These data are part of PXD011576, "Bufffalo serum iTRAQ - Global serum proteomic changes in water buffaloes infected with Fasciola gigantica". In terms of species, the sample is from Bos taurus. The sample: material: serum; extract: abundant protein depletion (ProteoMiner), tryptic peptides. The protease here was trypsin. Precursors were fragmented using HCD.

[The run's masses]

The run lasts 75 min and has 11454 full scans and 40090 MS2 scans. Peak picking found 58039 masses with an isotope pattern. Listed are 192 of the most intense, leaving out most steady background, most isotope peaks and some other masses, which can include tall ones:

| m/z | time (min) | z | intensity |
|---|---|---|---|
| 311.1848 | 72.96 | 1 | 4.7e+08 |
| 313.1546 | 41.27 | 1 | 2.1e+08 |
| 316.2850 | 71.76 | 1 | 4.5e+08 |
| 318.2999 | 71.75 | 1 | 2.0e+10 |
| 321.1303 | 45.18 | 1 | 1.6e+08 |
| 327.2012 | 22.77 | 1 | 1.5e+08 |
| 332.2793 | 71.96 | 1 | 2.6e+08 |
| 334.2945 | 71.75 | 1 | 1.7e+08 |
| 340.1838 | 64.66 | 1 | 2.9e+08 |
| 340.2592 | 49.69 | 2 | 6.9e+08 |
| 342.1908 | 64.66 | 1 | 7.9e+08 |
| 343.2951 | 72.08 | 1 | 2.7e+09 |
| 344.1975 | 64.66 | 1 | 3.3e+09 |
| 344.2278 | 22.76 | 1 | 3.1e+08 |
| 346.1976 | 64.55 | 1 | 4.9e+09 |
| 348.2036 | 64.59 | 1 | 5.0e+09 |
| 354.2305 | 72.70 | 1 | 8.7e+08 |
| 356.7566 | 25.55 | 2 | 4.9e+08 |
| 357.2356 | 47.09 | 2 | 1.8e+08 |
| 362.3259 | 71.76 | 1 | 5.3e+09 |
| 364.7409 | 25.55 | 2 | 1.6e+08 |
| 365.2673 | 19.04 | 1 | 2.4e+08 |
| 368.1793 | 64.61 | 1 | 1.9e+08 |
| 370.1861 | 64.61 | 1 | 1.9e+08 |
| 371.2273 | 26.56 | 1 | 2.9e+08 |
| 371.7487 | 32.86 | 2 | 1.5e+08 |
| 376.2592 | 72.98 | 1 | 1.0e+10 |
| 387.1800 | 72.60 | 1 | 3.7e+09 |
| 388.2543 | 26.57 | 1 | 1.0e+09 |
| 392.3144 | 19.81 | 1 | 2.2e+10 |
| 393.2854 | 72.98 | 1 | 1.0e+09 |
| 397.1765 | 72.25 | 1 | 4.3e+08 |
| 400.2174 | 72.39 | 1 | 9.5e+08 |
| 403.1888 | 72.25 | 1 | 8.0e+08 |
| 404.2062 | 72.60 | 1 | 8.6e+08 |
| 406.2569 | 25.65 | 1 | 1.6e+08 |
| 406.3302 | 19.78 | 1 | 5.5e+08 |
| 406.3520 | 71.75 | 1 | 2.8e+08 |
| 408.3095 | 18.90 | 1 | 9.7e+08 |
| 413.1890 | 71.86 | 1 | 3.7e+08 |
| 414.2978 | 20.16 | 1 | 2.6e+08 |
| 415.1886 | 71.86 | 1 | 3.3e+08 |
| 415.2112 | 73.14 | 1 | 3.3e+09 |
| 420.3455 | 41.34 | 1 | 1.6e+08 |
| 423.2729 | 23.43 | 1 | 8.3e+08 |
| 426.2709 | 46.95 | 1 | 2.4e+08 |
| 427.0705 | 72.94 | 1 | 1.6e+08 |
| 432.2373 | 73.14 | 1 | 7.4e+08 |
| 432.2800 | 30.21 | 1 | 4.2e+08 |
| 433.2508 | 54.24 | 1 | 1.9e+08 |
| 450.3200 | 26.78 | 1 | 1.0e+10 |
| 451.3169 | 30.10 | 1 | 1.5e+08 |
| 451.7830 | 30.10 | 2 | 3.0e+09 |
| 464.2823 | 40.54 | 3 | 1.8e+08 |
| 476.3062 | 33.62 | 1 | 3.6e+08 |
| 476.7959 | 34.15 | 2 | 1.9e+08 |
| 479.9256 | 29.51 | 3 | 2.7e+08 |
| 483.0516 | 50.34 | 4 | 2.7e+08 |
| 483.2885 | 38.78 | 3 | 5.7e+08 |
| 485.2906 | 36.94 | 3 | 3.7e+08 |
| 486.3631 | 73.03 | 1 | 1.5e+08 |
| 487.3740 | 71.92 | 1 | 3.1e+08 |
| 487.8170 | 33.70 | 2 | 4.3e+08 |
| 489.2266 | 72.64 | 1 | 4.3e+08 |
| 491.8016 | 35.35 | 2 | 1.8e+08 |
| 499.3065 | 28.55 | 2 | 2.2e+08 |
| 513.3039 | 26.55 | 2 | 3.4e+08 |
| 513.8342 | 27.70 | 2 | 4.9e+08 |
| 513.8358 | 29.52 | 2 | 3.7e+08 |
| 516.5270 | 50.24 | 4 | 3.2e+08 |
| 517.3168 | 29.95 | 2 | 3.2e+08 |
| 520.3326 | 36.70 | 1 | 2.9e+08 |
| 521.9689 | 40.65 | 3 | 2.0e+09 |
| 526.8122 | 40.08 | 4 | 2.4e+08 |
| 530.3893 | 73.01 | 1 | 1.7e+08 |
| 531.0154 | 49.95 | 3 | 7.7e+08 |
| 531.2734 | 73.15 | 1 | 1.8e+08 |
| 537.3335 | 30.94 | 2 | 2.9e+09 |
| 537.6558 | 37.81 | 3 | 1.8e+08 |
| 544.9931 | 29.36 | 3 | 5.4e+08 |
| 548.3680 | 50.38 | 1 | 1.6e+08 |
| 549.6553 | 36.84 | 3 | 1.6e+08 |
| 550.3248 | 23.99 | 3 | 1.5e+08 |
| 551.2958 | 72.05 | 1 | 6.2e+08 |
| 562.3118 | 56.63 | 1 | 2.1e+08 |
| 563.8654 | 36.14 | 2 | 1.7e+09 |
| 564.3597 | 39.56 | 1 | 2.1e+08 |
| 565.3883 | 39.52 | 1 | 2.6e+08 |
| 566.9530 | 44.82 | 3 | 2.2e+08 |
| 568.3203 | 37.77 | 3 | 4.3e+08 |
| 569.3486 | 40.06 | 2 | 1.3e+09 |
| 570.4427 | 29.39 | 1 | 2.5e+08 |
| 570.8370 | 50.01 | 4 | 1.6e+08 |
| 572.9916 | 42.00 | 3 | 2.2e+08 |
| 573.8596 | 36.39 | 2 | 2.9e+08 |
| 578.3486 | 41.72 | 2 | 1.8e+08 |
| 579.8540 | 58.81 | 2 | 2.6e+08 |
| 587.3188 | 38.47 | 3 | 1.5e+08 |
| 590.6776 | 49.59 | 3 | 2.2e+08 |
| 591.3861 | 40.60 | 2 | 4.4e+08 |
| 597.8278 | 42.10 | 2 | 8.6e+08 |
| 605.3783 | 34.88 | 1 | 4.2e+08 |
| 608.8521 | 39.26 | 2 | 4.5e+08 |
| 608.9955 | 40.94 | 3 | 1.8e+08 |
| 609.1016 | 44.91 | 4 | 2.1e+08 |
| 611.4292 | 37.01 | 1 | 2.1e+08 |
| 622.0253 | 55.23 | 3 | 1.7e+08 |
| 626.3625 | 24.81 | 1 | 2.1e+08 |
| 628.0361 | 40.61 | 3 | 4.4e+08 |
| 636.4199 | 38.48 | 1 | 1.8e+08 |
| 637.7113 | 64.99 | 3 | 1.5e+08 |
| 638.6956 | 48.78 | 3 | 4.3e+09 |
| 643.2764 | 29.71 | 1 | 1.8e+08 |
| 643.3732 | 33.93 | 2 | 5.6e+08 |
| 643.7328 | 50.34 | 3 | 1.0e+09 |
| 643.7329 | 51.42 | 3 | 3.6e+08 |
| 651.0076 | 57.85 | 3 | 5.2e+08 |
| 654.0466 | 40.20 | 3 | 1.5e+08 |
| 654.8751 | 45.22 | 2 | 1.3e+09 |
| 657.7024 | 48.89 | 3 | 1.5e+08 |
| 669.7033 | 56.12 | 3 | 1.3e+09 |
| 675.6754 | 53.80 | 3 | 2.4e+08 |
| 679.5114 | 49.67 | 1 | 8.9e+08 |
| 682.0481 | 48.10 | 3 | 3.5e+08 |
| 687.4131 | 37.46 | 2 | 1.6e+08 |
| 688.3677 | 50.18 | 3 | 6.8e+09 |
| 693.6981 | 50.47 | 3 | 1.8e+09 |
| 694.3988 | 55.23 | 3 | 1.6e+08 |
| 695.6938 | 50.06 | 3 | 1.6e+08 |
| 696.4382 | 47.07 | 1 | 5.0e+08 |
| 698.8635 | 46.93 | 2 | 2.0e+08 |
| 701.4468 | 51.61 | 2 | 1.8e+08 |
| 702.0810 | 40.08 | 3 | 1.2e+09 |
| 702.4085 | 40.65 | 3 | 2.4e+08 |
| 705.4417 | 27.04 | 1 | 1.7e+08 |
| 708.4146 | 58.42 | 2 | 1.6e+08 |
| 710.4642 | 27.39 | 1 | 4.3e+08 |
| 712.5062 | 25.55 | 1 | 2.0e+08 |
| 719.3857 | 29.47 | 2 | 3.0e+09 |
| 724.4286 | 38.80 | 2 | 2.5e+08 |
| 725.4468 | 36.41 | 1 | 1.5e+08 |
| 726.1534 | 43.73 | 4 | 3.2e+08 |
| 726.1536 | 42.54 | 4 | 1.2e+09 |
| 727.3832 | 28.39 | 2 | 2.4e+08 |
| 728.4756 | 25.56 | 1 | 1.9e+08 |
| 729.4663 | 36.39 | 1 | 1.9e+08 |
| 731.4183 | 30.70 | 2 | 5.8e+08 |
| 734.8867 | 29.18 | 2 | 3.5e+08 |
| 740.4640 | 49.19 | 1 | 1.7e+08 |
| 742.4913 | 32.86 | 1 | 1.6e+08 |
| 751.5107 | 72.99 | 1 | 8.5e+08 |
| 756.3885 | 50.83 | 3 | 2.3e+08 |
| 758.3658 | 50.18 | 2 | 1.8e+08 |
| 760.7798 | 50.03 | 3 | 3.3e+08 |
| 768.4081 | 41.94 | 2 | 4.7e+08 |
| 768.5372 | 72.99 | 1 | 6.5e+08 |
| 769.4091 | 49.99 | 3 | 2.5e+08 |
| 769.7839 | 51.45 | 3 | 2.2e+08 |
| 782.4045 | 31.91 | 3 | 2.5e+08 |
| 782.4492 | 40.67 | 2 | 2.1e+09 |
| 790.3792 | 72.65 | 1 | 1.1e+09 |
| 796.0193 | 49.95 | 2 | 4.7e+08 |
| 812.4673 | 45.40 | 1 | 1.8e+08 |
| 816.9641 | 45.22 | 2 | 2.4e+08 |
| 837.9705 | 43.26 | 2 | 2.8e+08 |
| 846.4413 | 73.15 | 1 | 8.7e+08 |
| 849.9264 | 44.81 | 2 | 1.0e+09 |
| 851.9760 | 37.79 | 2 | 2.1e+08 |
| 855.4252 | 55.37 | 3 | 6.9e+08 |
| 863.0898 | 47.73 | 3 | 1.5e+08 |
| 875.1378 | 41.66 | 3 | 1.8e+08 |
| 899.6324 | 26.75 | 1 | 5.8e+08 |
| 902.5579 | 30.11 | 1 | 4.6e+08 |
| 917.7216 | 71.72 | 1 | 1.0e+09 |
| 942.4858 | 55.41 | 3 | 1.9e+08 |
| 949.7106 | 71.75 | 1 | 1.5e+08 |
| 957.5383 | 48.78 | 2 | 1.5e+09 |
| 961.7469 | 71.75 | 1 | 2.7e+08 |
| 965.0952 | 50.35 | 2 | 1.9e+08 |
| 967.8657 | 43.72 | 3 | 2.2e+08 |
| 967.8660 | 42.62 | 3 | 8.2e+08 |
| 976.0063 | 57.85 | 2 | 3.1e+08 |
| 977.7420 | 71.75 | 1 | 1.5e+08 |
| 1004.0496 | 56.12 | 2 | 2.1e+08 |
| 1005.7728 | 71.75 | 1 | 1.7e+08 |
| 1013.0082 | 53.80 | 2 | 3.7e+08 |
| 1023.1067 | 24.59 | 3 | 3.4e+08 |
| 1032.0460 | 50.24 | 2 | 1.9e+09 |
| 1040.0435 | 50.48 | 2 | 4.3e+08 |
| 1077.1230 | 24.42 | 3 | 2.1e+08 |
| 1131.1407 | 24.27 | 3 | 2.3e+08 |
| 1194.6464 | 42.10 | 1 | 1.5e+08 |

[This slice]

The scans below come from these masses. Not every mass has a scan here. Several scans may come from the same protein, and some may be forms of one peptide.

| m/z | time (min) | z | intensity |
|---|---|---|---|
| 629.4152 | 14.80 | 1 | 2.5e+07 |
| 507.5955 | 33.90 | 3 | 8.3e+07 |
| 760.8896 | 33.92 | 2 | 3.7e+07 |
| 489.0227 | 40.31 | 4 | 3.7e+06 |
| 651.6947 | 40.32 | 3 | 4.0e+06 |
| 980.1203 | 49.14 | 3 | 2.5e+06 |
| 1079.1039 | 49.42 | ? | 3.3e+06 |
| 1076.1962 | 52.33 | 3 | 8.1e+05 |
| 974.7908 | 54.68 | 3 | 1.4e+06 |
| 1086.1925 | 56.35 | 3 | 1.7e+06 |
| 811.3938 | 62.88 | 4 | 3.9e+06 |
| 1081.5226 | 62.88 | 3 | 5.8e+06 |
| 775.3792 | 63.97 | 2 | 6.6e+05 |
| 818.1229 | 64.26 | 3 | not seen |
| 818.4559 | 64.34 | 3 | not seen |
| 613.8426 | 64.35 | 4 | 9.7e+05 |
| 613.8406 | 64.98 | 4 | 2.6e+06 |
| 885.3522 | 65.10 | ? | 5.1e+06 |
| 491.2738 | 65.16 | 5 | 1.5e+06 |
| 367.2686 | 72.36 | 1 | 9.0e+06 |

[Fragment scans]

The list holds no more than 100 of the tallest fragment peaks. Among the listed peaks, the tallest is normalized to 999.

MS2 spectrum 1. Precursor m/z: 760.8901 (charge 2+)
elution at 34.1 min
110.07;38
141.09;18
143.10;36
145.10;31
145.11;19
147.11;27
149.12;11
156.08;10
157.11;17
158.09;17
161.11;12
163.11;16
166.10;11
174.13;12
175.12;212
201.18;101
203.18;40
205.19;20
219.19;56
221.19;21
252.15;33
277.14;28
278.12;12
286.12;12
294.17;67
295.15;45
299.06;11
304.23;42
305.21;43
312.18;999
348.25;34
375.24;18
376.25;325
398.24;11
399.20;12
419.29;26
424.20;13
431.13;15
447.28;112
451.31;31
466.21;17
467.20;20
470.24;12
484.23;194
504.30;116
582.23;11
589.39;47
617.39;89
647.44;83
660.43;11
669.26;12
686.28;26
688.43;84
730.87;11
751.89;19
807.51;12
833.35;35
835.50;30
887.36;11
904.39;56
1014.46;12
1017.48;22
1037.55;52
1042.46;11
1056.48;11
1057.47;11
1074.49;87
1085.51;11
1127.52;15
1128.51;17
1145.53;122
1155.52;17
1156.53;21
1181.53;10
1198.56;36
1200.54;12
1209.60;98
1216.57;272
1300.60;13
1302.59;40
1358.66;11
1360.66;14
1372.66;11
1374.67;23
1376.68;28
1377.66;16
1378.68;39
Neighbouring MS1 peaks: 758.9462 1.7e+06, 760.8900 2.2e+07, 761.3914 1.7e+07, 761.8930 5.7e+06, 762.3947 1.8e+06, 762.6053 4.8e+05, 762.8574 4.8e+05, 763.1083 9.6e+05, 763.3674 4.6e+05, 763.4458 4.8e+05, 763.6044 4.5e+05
Marked peaks: 110.07 -> imm. H, 157.11 -> y1-H2O, 158.09 -> y1-NH3, 175.12 -> y1, 294.17 -> y2-H2O, 295.15 -> y2-NH3, 305.21 -> tag ion, 312.18 -> y2, 348.25 -> a1, 376.25 -> b1, 419.29 -> a2, 447.28 -> b2, 466.21 -> y4-H2O, 467.20 -> y4-NH3, 484.23 -> y4, 504.30 -> b3, 582.23 -> y5-NH3, 589.39 -> a4, 617.39 -> b4, 660.43 -> a5, 669.26 -> y6-NH3, 686.28 -> y6, 688.43 -> b5, 751.89 -> precursor-H2O++, 833.35 -> y7, 835.50 -> b6, 887.36 -> y8-NH3, 904.39 -> y8, 1017.48 -> y9, 1037.55 -> b8, 1056.48 -> y10-H2O, 1057.47 -> y10-NH3, 1074.49 -> y10, 1127.52 -> y11-H2O, 1128.51 -> y11-NH3, 1145.53 -> y11, 1209.60 -> b10
Peptide call: [+304.2054]-AAGLAFSDGDHR
Chance of being right: 99%
Protein: Complement C4 (C4, P01030, Bos taurus)

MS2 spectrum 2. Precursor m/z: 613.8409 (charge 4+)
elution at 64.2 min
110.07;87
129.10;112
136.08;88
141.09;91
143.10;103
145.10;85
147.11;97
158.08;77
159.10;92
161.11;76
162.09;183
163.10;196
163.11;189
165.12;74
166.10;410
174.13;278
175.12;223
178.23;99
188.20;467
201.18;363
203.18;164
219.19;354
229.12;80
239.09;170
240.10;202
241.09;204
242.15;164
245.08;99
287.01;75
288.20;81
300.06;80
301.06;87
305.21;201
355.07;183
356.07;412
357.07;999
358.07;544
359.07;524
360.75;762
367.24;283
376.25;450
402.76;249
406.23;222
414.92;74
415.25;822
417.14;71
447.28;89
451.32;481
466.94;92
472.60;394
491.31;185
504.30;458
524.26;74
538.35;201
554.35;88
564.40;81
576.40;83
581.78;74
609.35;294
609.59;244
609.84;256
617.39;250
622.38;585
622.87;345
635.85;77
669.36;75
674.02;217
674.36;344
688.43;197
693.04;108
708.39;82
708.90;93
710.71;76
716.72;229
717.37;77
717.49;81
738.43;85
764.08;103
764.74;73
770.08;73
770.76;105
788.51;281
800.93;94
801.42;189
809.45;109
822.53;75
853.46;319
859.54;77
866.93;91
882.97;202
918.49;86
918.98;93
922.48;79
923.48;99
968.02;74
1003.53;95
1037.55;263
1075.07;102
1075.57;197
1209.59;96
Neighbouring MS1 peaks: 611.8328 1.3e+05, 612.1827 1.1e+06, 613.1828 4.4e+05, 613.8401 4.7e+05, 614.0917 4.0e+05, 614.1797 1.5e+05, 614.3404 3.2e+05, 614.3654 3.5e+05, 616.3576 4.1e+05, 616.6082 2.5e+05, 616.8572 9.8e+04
Relative to scan 1, the neutral mass is about 931.57 Da heavier. Shared peaks include scan 1's b1, b2, b3, b4, b5, b8 and b10.
Marked peaks: 110.07 -> imm. H, 242.15 -> internal AGL, 305.21 -> tag ion, 360.75 -> y3++, 376.25 -> b1, 415.25 -> y7+++, 447.28 -> b2, 451.32 -> y1, 472.60 -> y9+++, 504.30 -> b3, 524.26 -> internal HRTE, 609.59 -> precursor-NH3++++, 609.84 -> precursor-NH3++++ iso1, 617.39 -> b4, 622.38 -> y7++, 669.36 -> y15+++, 688.43 -> b5, 693.04 -> y16+++, 708.39 -> y9++, 800.93 -> y11-NH3++, 809.45 -> y11++, 866.93 -> b14++, 882.97 -> y12++, 918.49 -> y13++, 923.48 -> b15++, 1003.53 -> y15++, 1037.55 -> b8, 1209.59 -> b10
Peptide call: [+304.2054]-AAGLAFSDGDHRTEIRK[+304.2054]
Chance of being right: 99%
Protein: Complement C4 (C4, P01030, Bos taurus)

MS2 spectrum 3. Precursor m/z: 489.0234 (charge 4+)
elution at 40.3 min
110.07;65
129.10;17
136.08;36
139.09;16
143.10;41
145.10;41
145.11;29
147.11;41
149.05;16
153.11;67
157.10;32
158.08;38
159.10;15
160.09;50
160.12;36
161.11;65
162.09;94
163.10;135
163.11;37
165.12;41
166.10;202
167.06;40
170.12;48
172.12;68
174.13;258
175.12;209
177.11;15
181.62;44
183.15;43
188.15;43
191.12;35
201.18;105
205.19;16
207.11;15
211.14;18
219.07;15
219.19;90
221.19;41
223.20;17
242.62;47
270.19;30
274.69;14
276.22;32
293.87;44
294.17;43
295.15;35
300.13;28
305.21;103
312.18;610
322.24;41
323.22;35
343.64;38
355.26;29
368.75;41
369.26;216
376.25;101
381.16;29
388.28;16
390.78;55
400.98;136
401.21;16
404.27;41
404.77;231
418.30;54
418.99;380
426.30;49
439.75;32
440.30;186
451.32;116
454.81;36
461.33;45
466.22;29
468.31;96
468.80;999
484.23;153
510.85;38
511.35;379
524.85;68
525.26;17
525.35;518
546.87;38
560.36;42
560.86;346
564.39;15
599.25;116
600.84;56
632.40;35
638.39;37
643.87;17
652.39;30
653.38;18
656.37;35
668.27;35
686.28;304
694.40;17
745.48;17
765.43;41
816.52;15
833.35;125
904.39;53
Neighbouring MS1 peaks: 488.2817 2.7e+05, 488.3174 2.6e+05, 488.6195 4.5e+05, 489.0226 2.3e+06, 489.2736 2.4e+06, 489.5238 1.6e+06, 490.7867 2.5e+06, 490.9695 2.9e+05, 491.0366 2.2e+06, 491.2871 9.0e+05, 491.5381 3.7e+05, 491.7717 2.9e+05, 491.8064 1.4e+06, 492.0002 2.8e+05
Relative to scan 1, the neutral mass is about 432.30 Da heavier. Shared peaks include that scan's y1, y2, y4, y6, y7 and y8.
Marked peaks: 110.07 -> imm. H, 175.12 -> y1, 242.62 -> y4++, 294.17 -> y2-H2O, 295.15 -> y2-NH3, 300.13 -> y5++, 305.21 -> tag ion, 312.18 -> y2, 343.64 -> y6++, 369.26 -> b1++, 404.77 -> b2++, 440.30 -> b3++, 466.22 -> y4-H2O, 468.80 -> b4++, 484.23 -> y4, 525.35 -> b5++, 560.86 -> b6++, 599.25 -> y5, 668.27 -> y6-H2O, 686.28 -> y6, 833.35 -> y7, 904.39 -> y8
Peptide call: [+304.2054]-K[+304.2054]AAGLAFSDGDHR
Chance of being right: 99%
Protein: Complement C4 (C4, P01030, Bos taurus)

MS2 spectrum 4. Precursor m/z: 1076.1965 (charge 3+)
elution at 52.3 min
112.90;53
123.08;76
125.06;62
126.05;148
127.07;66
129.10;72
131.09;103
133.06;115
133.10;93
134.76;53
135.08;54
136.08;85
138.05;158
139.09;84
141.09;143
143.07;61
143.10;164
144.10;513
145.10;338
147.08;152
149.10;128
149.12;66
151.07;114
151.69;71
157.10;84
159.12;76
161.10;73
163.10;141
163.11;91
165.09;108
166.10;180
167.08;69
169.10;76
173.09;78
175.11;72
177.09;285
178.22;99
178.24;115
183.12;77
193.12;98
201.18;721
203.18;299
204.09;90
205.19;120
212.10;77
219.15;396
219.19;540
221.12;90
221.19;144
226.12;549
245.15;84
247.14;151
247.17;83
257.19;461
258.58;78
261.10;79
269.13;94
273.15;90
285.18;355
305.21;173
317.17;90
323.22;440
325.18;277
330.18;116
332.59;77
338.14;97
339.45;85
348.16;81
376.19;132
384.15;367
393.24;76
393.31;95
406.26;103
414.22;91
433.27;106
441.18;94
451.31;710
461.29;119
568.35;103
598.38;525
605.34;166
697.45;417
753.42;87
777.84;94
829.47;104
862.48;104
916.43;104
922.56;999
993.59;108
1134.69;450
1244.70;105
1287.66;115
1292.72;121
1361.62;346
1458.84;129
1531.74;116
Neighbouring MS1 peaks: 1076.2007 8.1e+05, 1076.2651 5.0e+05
Marked peaks: 136.08 -> imm. Y, 212.10 -> internal GPG, 305.21 -> tag ion, 325.18 -> internal PQV, 384.15 -> internal PGGGD, 451.31 -> y1, 598.38 -> y2, 605.34 -> y8++, 697.45 -> y3, 922.56 -> y5, 993.59 -> y6, 1361.62 -> b9, 1531.74 -> b11
Peptide call: [+304.2054]-VFEAMNSYDLGC[+58.0055]GPGGGDTAPQVFK[+304.2054]
Chance of being right: 70%
Protein: Complement C4 (C4, P01030, Bos taurus), if the peptide is right

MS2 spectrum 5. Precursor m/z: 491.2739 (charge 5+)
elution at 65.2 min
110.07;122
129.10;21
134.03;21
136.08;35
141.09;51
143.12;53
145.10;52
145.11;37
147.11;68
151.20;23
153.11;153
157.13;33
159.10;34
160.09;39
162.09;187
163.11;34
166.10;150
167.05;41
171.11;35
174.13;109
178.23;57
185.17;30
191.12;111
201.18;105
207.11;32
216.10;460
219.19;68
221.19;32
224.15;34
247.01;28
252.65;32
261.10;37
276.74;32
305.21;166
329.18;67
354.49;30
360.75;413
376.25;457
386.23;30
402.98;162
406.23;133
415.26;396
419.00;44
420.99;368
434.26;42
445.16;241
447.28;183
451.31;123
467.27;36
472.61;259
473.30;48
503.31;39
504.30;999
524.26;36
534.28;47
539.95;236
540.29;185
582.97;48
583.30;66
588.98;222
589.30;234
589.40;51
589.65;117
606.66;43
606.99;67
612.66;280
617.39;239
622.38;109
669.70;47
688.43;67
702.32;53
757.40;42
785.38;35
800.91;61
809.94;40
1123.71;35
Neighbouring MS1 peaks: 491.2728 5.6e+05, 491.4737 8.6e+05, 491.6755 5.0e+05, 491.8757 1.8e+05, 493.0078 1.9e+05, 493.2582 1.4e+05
Same neutral mass as scan 2, at another charge. Shared peaks include scan 2's b3, b4, b5, y1, y3++, y7++, y7+++ and y9+++.
Marked peaks: 110.07 -> imm. H, 143.12 -> internal GL-CO, 171.11 -> internal GL, 305.21 -> tag ion, 360.75 -> y3++, 376.25 -> b1, 415.26 -> y7+++, 447.28 -> b2, 451.31 -> y1, 472.61 -> y9+++, 504.30 -> b3, 524.26 -> internal HRTE, 539.95 -> y11+++, 588.98 -> y12+++, 589.40 -> y2-H2O, 612.66 -> y13+++, 617.39 -> b4, 622.38 -> y7++, 688.43 -> b5, 757.40 -> y10-NH3++, 800.91 -> y11-NH3++
Peptide call: [+304.2054]-AAGLAFSDGDHRTEIRK[+304.2054]
Chance of being right: 99%
Protein: Complement C4 (C4, P01030, Bos taurus)

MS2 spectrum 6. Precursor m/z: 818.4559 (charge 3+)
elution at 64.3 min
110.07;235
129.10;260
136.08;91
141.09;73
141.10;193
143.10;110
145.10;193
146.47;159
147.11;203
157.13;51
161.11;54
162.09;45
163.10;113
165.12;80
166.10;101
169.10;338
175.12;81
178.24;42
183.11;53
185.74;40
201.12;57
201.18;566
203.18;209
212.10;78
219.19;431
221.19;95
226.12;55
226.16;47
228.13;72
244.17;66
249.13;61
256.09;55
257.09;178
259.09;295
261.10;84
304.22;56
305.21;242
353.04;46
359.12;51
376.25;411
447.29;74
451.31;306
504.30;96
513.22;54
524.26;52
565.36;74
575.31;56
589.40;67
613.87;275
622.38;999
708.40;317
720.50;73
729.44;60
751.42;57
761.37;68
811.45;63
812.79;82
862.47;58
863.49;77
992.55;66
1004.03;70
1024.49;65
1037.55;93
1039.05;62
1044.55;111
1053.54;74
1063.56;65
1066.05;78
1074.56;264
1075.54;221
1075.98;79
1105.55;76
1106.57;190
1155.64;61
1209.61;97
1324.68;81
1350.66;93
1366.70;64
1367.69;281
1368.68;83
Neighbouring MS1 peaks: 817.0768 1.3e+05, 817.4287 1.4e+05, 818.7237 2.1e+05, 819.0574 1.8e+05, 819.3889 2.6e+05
Marked peaks: 110.07 -> imm. H, 305.21 -> tag ion, 376.25 -> b1, 447.29 -> b2, 451.31 -> y1, 504.30 -> b3, 524.26 -> internal HRTE, 613.87 -> y7-NH3++, 622.38 -> y7++, 708.40 -> y9++, 720.50 -> y3, 1037.55 -> b8, 1039.05 -> y16++, 1209.61 -> b10
Peptide call: [+304.2054]-AAGLAFSDGDHRTEIRK[+304.2054] as its M+1 isotope
Chance of being right: 65%
Protein: Complement C4 (C4, P01030, Bos taurus), if the peptide is right

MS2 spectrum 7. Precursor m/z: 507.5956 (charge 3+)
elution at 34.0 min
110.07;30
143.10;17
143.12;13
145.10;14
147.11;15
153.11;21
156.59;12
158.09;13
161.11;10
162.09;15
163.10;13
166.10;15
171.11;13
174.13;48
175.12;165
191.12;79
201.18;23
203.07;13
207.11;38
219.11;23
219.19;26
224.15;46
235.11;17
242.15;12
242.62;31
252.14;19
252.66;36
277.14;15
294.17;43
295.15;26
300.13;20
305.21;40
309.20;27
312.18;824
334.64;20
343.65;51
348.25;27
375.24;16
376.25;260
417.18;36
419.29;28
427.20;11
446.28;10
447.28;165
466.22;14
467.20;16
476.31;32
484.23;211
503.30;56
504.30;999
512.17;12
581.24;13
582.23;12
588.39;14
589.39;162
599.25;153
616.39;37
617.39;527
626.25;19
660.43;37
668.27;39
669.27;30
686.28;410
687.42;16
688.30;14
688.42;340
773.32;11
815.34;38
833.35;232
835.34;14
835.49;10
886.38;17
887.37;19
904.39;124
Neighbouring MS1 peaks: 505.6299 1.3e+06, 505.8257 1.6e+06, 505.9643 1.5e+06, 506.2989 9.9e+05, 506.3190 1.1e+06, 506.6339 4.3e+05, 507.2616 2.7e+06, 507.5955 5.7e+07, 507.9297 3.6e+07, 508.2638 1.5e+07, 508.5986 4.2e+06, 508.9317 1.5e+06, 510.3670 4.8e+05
Same neutral mass as scan 1, at another charge and at about the same time. Shared peaks include scan 1's b5, b6, y1, y2, y4, y6, y7 and y8.
Marked peaks: 110.07 -> imm. H, 143.12 -> internal GL-CO, 156.59 -> y2++, 158.09 -> y1-NH3, 171.11 -> internal GL, 175.12 -> y1, 191.12 -> internal AF-CO, 203.07 -> internal SD, 207.11 -> internal FS-CO, 219.11 -> internal AF, 235.11 -> internal FS, 242.15 -> internal AGL, 242.62 -> y4++, 294.17 -> y2-H2O, 295.15 -> y2-NH3, 300.13 -> y5++, 312.18 -> y2, 334.64 -> y6-H2O++, 343.65 -> y6++, 348.25 -> a1, 376.25 -> b1, 417.18 -> y7++, 419.29 -> a2, 427.20 -> y3, 447.28 -> b2, 467.20 -> y4-NH3, 476.31 -> a3, 484.23 -> y4, 504.30 -> b3, 581.24 -> y5-H2O, 582.23 -> y5-NH3, 589.39 -> a4, 599.25 -> y5, 617.39 -> b4, 660.43 -> a5, 668.27 -> y6-H2O, 686.28 -> y6, 688.42 -> b5, 815.34 -> y7-H2O, 833.35 -> y7, 835.49 -> b6, 886.38 -> y8-H2O, 887.37 -> y8-NH3, 904.39 -> y8
Peptide call: [+304.2054]-AAGLAFSDGDHR
Chance of being right: 99%
Protein: Complement C4 (C4, P01030, Bos taurus)

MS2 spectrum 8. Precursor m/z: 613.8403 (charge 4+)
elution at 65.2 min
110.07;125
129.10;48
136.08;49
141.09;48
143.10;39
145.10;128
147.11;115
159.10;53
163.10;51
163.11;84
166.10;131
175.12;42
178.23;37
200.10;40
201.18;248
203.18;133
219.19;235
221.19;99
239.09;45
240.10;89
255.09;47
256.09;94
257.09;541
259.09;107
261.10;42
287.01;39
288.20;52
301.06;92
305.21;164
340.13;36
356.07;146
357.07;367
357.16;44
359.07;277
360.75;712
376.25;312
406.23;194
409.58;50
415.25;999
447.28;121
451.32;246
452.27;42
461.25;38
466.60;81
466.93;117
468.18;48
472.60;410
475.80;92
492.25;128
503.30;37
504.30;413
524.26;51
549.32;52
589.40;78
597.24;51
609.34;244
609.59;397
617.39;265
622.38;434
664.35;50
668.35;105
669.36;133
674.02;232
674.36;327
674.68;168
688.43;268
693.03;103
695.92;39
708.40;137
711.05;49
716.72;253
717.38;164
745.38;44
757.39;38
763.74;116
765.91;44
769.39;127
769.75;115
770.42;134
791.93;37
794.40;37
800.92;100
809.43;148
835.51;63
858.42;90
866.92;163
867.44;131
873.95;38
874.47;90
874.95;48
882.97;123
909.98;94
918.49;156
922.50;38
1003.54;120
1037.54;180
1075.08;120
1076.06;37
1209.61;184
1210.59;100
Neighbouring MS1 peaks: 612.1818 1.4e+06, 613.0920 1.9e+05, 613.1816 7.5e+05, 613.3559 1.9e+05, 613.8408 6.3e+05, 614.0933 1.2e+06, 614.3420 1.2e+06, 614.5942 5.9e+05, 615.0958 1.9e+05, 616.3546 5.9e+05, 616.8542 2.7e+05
The same neutral mass as scan 5, at another charge and at about the same time. The peaks in common include scan 5's b3, b4, b5, y1, y3++, y7++, y7+++ and y9+++.
Marked peaks: 110.07 -> imm. H, 305.21 -> tag ion, 360.75 -> y3++, 376.25 -> b1, 415.25 -> y7+++, 447.28 -> b2, 451.32 -> y1, 472.60 -> y9+++, 475.80 -> y5++, 504.30 -> b3, 524.26 -> internal HRTE, 589.40 -> a4, 609.34 -> precursor-H2O++++, 609.59 -> precursor-NH3++++, 617.39 -> b4, 622.38 -> y7++, 669.36 -> y15+++, 688.43 -> b5, 693.03 -> y16+++, 708.40 -> y9++, 757.39 -> y10-NH3++, 765.91 -> y10++, 800.92 -> y11-NH3++, 809.43 -> y11++, 835.51 -> b6, 858.42 -> b14-NH3++, 866.92 -> b14++, 873.95 -> y12-H2O++, 874.47 -> y12-NH3++, 882.97 -> y12++, 909.98 -> y13-NH3++, 918.49 -> y13++, 1003.54 -> y15++, 1037.54 -> b8, 1209.61 -> b10
Peptide call: [+304.2054]-AAGLAFSDGDHRTEIRK[+304.2054]
Chance of being right: 99%
Protein: Complement C4 (C4, P01030, Bos taurus)

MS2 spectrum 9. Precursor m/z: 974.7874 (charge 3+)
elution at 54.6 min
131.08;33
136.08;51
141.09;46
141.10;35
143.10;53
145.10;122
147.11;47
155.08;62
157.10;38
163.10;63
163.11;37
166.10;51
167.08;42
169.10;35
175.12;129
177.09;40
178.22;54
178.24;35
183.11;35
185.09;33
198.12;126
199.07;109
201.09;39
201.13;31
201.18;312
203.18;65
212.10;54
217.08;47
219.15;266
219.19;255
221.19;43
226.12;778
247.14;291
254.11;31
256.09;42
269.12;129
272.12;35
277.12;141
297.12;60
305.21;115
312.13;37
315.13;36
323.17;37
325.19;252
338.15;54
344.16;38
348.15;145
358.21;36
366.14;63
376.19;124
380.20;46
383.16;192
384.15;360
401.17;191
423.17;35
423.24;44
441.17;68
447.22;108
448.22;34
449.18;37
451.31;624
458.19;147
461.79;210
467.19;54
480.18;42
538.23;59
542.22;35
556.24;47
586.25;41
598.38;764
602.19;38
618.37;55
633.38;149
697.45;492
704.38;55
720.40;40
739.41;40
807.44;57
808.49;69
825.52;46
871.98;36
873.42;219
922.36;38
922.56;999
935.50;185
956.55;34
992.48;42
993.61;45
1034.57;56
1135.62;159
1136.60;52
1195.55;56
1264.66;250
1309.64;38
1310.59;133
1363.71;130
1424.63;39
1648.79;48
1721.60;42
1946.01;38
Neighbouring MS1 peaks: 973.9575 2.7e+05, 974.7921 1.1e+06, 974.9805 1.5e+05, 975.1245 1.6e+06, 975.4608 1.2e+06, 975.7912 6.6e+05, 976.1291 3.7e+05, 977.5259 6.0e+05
Marked peaks: 136.08 -> imm. Y, 212.10 -> internal GPG, 219.15 -> a2, 247.14 -> b2, 269.12 -> internal GPGG, 305.21 -> tag ion, 325.19 -> internal PQV, 348.15 -> internal FEA, 376.19 -> b3, 384.15 -> internal PGGGD, 447.22 -> b4, 451.31 -> y1, 461.79 -> y5++, 598.38 -> y2, 697.45 -> y3, 739.41 -> y12++, 808.49 -> y4-NH3, 825.52 -> y4, 922.56 -> y5, 993.61 -> y6, 1363.71 -> y11-NH3
Peptide call: VFEAMNSYDLGC[+58.0055]GPGGGDTAPQVFK[+304.2054]
Chance of being right: 90%
Protein: Complement C4 (C4, P01030, Bos taurus)

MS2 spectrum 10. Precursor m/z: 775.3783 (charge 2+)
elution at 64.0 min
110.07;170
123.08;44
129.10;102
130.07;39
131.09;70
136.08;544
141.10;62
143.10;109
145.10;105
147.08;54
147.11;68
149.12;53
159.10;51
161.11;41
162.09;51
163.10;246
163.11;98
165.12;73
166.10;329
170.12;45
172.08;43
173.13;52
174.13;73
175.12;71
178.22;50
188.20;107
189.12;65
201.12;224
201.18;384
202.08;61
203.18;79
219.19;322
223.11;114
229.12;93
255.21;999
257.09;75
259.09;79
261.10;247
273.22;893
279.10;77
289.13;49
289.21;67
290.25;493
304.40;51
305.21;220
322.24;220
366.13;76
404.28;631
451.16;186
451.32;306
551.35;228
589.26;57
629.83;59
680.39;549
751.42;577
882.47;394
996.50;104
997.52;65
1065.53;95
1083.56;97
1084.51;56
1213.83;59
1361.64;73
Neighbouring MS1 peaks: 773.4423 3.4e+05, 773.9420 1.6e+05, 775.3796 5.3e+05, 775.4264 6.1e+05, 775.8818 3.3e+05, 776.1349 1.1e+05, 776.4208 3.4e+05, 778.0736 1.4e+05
Marked peaks: 136.08 -> imm. Y, 189.12 -> y2, 305.21 -> tag ion, 404.28 -> b1, 551.35 -> b2, 680.39 -> b3, 751.42 -> b4, 882.47 -> b5, 996.50 -> b6, 1065.53 -> b7-H2O, 1083.56 -> b7, 1361.64 -> b9
Peptide call: [+304.2054]-VFEAMNSYDLG
Chance of being right: 99%
Protein: Complement C4 (C4, P01030, Bos taurus)

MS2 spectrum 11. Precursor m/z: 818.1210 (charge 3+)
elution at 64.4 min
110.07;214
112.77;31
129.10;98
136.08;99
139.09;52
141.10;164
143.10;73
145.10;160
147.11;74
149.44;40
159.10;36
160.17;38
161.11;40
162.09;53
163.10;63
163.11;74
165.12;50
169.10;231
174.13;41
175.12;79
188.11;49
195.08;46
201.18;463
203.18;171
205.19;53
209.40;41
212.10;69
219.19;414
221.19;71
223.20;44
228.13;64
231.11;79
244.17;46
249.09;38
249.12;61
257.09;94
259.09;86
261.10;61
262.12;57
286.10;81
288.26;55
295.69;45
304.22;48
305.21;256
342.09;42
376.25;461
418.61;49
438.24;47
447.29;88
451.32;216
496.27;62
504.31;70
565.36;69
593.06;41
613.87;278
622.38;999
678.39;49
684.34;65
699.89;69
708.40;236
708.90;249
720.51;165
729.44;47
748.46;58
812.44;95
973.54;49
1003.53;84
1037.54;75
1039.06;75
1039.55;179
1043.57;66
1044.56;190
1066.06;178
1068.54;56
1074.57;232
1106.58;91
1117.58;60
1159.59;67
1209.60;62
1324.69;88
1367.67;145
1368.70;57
Same neutral mass as scan 2, at another charge and at about the same time. The peaks in common include that scan's b2, b3, b8, b10, y1, y7++, y9++ and y15++.
Marked peaks: 110.07 -> imm. H, 305.21 -> tag ion, 376.25 -> b1, 447.29 -> b2, 451.32 -> y1, 504.31 -> b3, 613.87 -> y7-NH3++, 622.38 -> y7++, 699.89 -> y9-NH3++, 708.40 -> y9++, 708.90 -> y9++ iso1, 720.51 -> y3, 812.44 -> precursor-NH3+++, 1003.53 -> y15++, 1037.54 -> b8, 1039.06 -> y16++, 1039.55 -> y16++ iso1, 1209.60 -> b10
Peptide call: [+304.2054]-AAGLAFSDGDHRTEIRK[+304.2054]
Chance of being right: 90%
Protein: Complement C4 (C4, P01030, Bos taurus)

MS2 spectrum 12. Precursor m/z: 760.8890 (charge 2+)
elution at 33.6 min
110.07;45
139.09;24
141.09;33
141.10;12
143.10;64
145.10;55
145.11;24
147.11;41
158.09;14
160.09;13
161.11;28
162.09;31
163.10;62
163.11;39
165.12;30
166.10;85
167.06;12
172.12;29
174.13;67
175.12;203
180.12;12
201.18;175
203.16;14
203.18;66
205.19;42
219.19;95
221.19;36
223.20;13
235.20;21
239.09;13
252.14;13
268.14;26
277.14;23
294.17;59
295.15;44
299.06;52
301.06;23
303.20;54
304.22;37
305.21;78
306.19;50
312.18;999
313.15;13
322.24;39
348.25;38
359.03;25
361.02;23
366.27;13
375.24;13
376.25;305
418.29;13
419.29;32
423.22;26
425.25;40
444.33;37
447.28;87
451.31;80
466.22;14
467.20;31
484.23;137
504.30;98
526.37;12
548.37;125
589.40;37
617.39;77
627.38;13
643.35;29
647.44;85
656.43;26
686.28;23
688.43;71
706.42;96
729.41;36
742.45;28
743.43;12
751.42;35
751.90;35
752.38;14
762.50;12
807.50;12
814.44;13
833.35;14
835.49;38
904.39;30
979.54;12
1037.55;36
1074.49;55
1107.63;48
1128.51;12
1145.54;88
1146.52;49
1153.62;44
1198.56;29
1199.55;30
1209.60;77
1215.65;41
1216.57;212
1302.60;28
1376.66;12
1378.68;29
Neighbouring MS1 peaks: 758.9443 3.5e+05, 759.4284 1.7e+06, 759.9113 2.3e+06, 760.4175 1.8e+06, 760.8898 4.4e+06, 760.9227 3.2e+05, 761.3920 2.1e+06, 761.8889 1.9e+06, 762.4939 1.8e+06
The same neutral mass as scan 7, at another charge and at about the same time. The peaks in common include scan 7's b5, b6, y1, y2, y4, y6, y7 and y8.
Marked peaks: 110.07 -> imm. H, 158.09 -> y1-NH3, 175.12 -> y1, 294.17 -> y2-H2O, 295.15 -> y2-NH3, 312.18 -> y2, 348.25 -> a1, 376.25 -> b1, 419.29 -> a2, 447.28 -> b2, 466.22 -> y4-H2O, 467.20 -> y4-NH3, 484.23 -> y4, 504.30 -> b3, 589.40 -> a4, 617.39 -> b4, 686.28 -> y6, 688.43 -> b5, 752.38 -> precursor-NH3++, 807.50 -> a6, 833.35 -> y7, 835.49 -> b6, 904.39 -> y8, 1037.55 -> b8, 1074.49 -> y10, 1128.51 -> y11-NH3, 1145.54 -> y11, 1209.60 -> b10
Peptide call: [+304.2054]-AAGLAFSDGDHR
Chance of being right: 99%
Protein: Complement C4 (C4, P01030, Bos taurus)

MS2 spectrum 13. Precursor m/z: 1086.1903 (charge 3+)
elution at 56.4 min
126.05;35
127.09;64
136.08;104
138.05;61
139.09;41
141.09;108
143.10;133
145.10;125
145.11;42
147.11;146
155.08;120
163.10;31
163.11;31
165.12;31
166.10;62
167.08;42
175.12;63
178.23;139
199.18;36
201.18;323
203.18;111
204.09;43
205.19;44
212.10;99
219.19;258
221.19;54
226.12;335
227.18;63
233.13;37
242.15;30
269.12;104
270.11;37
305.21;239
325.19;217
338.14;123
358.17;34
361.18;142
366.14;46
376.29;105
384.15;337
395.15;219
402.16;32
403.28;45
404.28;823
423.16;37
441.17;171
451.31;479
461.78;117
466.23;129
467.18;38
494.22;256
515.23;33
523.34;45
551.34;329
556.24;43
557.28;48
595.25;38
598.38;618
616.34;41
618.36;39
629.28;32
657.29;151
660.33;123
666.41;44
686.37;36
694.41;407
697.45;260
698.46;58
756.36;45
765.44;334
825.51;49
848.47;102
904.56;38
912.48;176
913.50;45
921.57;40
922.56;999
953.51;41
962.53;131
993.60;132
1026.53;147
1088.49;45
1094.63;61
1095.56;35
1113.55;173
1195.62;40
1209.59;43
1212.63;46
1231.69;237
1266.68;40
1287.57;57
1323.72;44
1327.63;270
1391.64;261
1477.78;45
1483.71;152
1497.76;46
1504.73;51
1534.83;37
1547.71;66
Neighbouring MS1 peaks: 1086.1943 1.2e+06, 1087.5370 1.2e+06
Marked peaks: 127.09 -> internal GP-CO, 136.08 -> imm. Y, 155.08 -> internal GP, 212.10 -> internal GPG, 226.12 -> internal PQ, 269.12 -> internal GPGG, 305.21 -> tag ion, 325.19 -> internal PQV, 376.29 -> a1, 384.15 -> internal PGGGD, 404.28 -> b1, 451.31 -> y1, 461.78 -> y5++, 523.34 -> a2, 551.34 -> b2, 598.38 -> y2, 666.41 -> a3, 694.41 -> b3, 697.45 -> y3, 765.44 -> b4, 825.51 -> y4, 912.48 -> b5, 922.56 -> y5, 962.53 -> b6-CH4SO, 993.60 -> y6, 1026.53 -> b6, 1095.56 -> b7-H2O, 1113.55 -> b7, 1266.68 -> y9, 1323.72 -> y10, 1391.64 -> b9, 1477.78 -> y12, 1504.73 -> b10, 1534.83 -> y13
Peptide call: [+304.2054]-VFE[+14.0157]AM[+15.9949]NSYDLGC[+58.0055]GPGGGDTAPQVFK[+304.2054]
Chance of being right: 40%
Protein: Complement C4 (C4, P01030, Bos taurus), if the peptide is right

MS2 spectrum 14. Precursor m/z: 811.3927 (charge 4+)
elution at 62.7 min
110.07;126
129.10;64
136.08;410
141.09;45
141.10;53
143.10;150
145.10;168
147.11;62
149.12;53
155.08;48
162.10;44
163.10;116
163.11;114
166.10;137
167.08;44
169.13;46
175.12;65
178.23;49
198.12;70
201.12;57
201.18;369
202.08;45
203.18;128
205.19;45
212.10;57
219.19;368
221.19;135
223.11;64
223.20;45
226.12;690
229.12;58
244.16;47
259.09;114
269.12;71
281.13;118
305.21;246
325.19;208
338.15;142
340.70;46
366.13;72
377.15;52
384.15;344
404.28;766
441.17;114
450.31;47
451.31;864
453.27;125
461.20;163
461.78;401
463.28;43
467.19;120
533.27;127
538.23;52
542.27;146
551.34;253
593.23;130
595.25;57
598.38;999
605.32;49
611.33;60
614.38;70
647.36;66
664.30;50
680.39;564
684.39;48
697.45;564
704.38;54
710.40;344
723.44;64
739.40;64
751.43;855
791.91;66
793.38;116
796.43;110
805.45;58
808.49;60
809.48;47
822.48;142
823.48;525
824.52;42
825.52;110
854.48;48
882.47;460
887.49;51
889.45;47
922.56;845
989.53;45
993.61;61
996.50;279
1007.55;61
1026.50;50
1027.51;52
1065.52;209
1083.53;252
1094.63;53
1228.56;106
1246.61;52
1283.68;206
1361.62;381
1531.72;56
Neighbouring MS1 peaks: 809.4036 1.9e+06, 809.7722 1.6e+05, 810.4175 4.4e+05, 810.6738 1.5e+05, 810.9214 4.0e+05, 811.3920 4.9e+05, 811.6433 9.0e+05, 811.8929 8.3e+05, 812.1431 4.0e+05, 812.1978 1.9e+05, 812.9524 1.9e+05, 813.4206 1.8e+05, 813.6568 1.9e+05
Compared with scan 9, this peptide measures about 320.20 Da heavier. Recurring here: that scan's y1, y2, y3, y4, y5, y5++ and y6.
Marked peaks: 136.08 -> imm. Y, 198.12 -> internal PQ-CO, 202.08 -> internal NS, 226.12 -> internal PQ, 305.21 -> tag ion, 325.19 -> internal PQV, 366.13 -> internal SYD, 404.28 -> b1, 451.31 -> y1, 453.27 -> y5-NH3++, 461.78 -> y5++, 551.34 -> b2, 598.38 -> y2, 680.39 -> b3, 697.45 -> y3, 723.44 -> a4, 751.43 -> b4, 808.49 -> y4-NH3, 825.52 -> y4, 882.47 -> b5, 922.56 -> y5, 993.61 -> y6, 996.50 -> b6, 1065.52 -> b7-H2O, 1083.53 -> b7, 1094.63 -> y7, 1246.61 -> b8, 1361.62 -> b9, 1531.72 -> b11
Peptide call: [+304.2054]-VFEAMNSYDLGC[+58.0055]GP[+15.9949]GGGDTAPQVFK[+304.2054]
Chance of being right: 90%
Protein: Complement C4 (C4, P01030, Bos taurus)

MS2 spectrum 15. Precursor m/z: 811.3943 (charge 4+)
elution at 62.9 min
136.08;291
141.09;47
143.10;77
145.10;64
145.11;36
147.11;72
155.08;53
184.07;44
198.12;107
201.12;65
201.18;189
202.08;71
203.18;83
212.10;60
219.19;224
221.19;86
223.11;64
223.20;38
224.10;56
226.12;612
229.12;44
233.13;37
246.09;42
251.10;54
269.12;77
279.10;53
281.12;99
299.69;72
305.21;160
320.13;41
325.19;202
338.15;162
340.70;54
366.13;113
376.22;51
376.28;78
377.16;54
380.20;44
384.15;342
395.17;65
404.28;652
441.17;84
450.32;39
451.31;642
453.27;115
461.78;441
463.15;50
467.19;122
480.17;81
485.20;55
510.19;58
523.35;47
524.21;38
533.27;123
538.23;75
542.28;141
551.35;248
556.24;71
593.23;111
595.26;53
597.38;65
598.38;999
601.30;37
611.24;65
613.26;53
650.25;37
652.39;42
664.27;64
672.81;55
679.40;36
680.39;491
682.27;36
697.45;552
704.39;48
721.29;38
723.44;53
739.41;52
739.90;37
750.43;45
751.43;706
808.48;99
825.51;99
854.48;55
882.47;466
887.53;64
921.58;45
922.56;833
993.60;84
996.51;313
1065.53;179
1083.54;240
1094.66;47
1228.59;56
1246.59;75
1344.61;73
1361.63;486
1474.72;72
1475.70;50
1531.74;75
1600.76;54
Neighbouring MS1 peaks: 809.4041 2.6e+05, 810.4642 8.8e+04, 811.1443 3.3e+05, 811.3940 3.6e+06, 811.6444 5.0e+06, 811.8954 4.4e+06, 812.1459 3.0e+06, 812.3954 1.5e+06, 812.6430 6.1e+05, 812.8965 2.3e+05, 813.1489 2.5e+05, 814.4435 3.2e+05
The same precursor as scan 14 and at about the same time. Recurring here: that scan's b11, y1, y2, y3, y4, y5, y5++ and y6.
Marked peaks: 136.08 -> imm. Y, 184.07 -> internal NS-H2O, 198.12 -> internal PQ-CO, 202.08 -> internal NS, 223.11 -> internal SY-CO, 226.12 -> internal PQ, 229.12 -> internal DL, 246.09 -> internal MN, 251.10 -> internal SY, 279.10 -> internal YD, 299.69 -> y2++, 305.21 -> tag ion, 325.19 -> internal PQV, 376.28 -> a1, 404.28 -> b1, 451.31 -> y1, 453.27 -> y5-NH3++, 461.78 -> y5++, 480.17 -> internal NSYD, 523.35 -> a2, 551.35 -> b2, 598.38 -> y2, 652.39 -> a3, 680.39 -> b3, 697.45 -> y3, 751.43 -> b4, 808.48 -> y4-NH3, 825.51 -> y4, 882.47 -> b5, 922.56 -> y5, 993.60 -> y6, 996.51 -> b6, 1065.53 -> b7-H2O, 1083.54 -> b7, 1228.59 -> b8-H2O, 1246.59 -> b8, 1344.61 -> b9-NH3, 1361.63 -> b9, 1474.72 -> b10, 1531.74 -> b11
Peptide call: [+304.2054]-VFEAMNSYDLGC[+58.0055]GP[+15.9949]GGGDTAPQVFK[+304.2054]
Chance of being right: 90%
Protein: Complement C4 (C4, P01030, Bos taurus)

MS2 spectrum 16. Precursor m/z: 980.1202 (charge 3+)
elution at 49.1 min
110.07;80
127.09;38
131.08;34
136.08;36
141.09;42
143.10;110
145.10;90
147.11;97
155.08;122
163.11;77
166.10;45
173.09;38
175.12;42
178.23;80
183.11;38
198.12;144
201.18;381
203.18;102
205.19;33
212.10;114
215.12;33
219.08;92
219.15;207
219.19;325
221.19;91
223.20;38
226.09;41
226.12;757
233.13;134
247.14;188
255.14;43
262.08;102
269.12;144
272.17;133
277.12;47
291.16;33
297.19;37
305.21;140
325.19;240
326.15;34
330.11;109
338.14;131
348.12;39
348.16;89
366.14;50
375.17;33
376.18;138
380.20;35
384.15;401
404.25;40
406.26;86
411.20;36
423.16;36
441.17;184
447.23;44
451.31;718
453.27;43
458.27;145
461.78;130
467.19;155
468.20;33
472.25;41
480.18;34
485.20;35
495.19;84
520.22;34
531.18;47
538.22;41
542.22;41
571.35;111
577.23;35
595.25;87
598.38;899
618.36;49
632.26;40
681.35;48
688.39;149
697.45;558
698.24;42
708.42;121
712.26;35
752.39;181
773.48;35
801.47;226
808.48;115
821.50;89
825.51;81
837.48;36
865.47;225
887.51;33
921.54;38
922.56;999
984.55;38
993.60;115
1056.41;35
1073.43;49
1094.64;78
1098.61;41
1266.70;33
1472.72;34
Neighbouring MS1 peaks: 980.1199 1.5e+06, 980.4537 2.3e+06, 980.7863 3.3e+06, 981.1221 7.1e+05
Against scan 14, this peptide measures about 304.20 Da lighter. Shared peaks include scan 14's y1, y2, y3, y4, y5, y5++, y6 and y7. Shifted by that mass: scan 14's b2 to 247.14, b3 to 376.18, b4 to 447.23.
Marked peaks: 136.08 -> imm. Y, 212.10 -> internal GPG, 219.15 -> a2, 247.14 -> b2, 269.12 -> internal GPGG, 305.21 -> tag ion, 325.19 -> internal PQV, 348.16 -> internal FEA, 376.18 -> b3, 384.15 -> internal PGGGD, 447.23 -> b4, 451.31 -> y1, 453.27 -> y5-NH3++, 461.78 -> y5++, 472.25 -> internal PQVF, 485.20 -> internal PGGGDT, 495.19 -> internal FEAM[+15.9949], 598.38 -> y2, 697.45 -> y3, 808.48 -> y4-NH3, 825.51 -> y4, 922.56 -> y5, 993.60 -> y6, 1073.43 -> b9, 1094.64 -> y7, 1266.70 -> y9
Peptide call: VFEAM[+15.9949]NSYDLGC[+58.0055]GPGGGDTAPQVFK[+304.2054]
Chance of being right: 85%
Protein: Complement C4 (C4, P01030, Bos taurus)

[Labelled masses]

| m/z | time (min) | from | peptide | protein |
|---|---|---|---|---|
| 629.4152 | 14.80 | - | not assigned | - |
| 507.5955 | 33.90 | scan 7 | [+304.2054]-AAGLAFSDGDHR | C4 |
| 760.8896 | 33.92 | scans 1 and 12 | [+304.2054]-AAGLAFSDGDHR | C4 |
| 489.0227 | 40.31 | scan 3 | [+304.2054]-K[+304.2054]AAGLAFSDGDHR | C4 |
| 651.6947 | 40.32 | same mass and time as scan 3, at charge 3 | [+304.2054]-K[+304.2054]AAGLAFSDGDHR | C4 |
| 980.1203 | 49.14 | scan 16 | VFEAM[+15.9949]NSYDLGC[+58.0055]GPGGGDTAPQVFK[+304.2054] | C4 |
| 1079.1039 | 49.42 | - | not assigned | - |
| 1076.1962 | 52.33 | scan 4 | [+304.2054]-VFEAMNSYDLGC[+58.0055]GPGGGDTAPQVFK[+304.2054] (uncertain) | C4, if the peptide is right |
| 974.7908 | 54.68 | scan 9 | VFEAMNSYDLGC[+58.0055]GPGGGDTAPQVFK[+304.2054] | C4 |
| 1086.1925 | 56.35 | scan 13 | [+304.2054]-VFE[+14.0157]AM[+15.9949]NSYDLGC[+58.0055]GPGGGDTAPQVFK[+304.2054] (only a guess) | C4, if the peptide is right |
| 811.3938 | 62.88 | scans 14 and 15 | [+304.2054]-VFEAMNSYDLGC[+58.0055]GP[+15.9949]GGGDTAPQVFK[+304.2054] | C4 |
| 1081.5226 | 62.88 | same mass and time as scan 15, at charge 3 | [+304.2054]-VFEAMNSYDLGC[+58.0055]GP[+15.9949]GGGDTAPQVFK[+304.2054] | C4 |
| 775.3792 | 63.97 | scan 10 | [+304.2054]-VFEAMNSYDLG | C4 |
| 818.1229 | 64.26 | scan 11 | [+304.2054]-AAGLAFSDGDHRTEIRK[+304.2054] | C4 |
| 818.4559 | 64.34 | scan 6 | [+304.2054]-AAGLAFSDGDHRTEIRK[+304.2054] as its M+1 isotope (uncertain) | C4, if the peptide is right |
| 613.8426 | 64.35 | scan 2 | [+304.2054]-AAGLAFSDGDHRTEIRK[+304.2054] | C4 |
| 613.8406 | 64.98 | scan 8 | [+304.2054]-AAGLAFSDGDHRTEIRK[+304.2054] | C4 |
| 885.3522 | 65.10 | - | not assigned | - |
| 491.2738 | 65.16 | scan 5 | [+304.2054]-AAGLAFSDGDHRTEIRK[+304.2054] | C4 |
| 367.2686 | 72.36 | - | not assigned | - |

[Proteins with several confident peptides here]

- Scans 1, 2, 3, 5, 7, 8, 9, 10, 11, 12, 14, 15 and 16: 5 peptides of Complement C4 (C4, P01030, Bos taurus). These scans cover residues 622-663 of its 1741 residues. Scans 4, 6 and 13 may belong here too.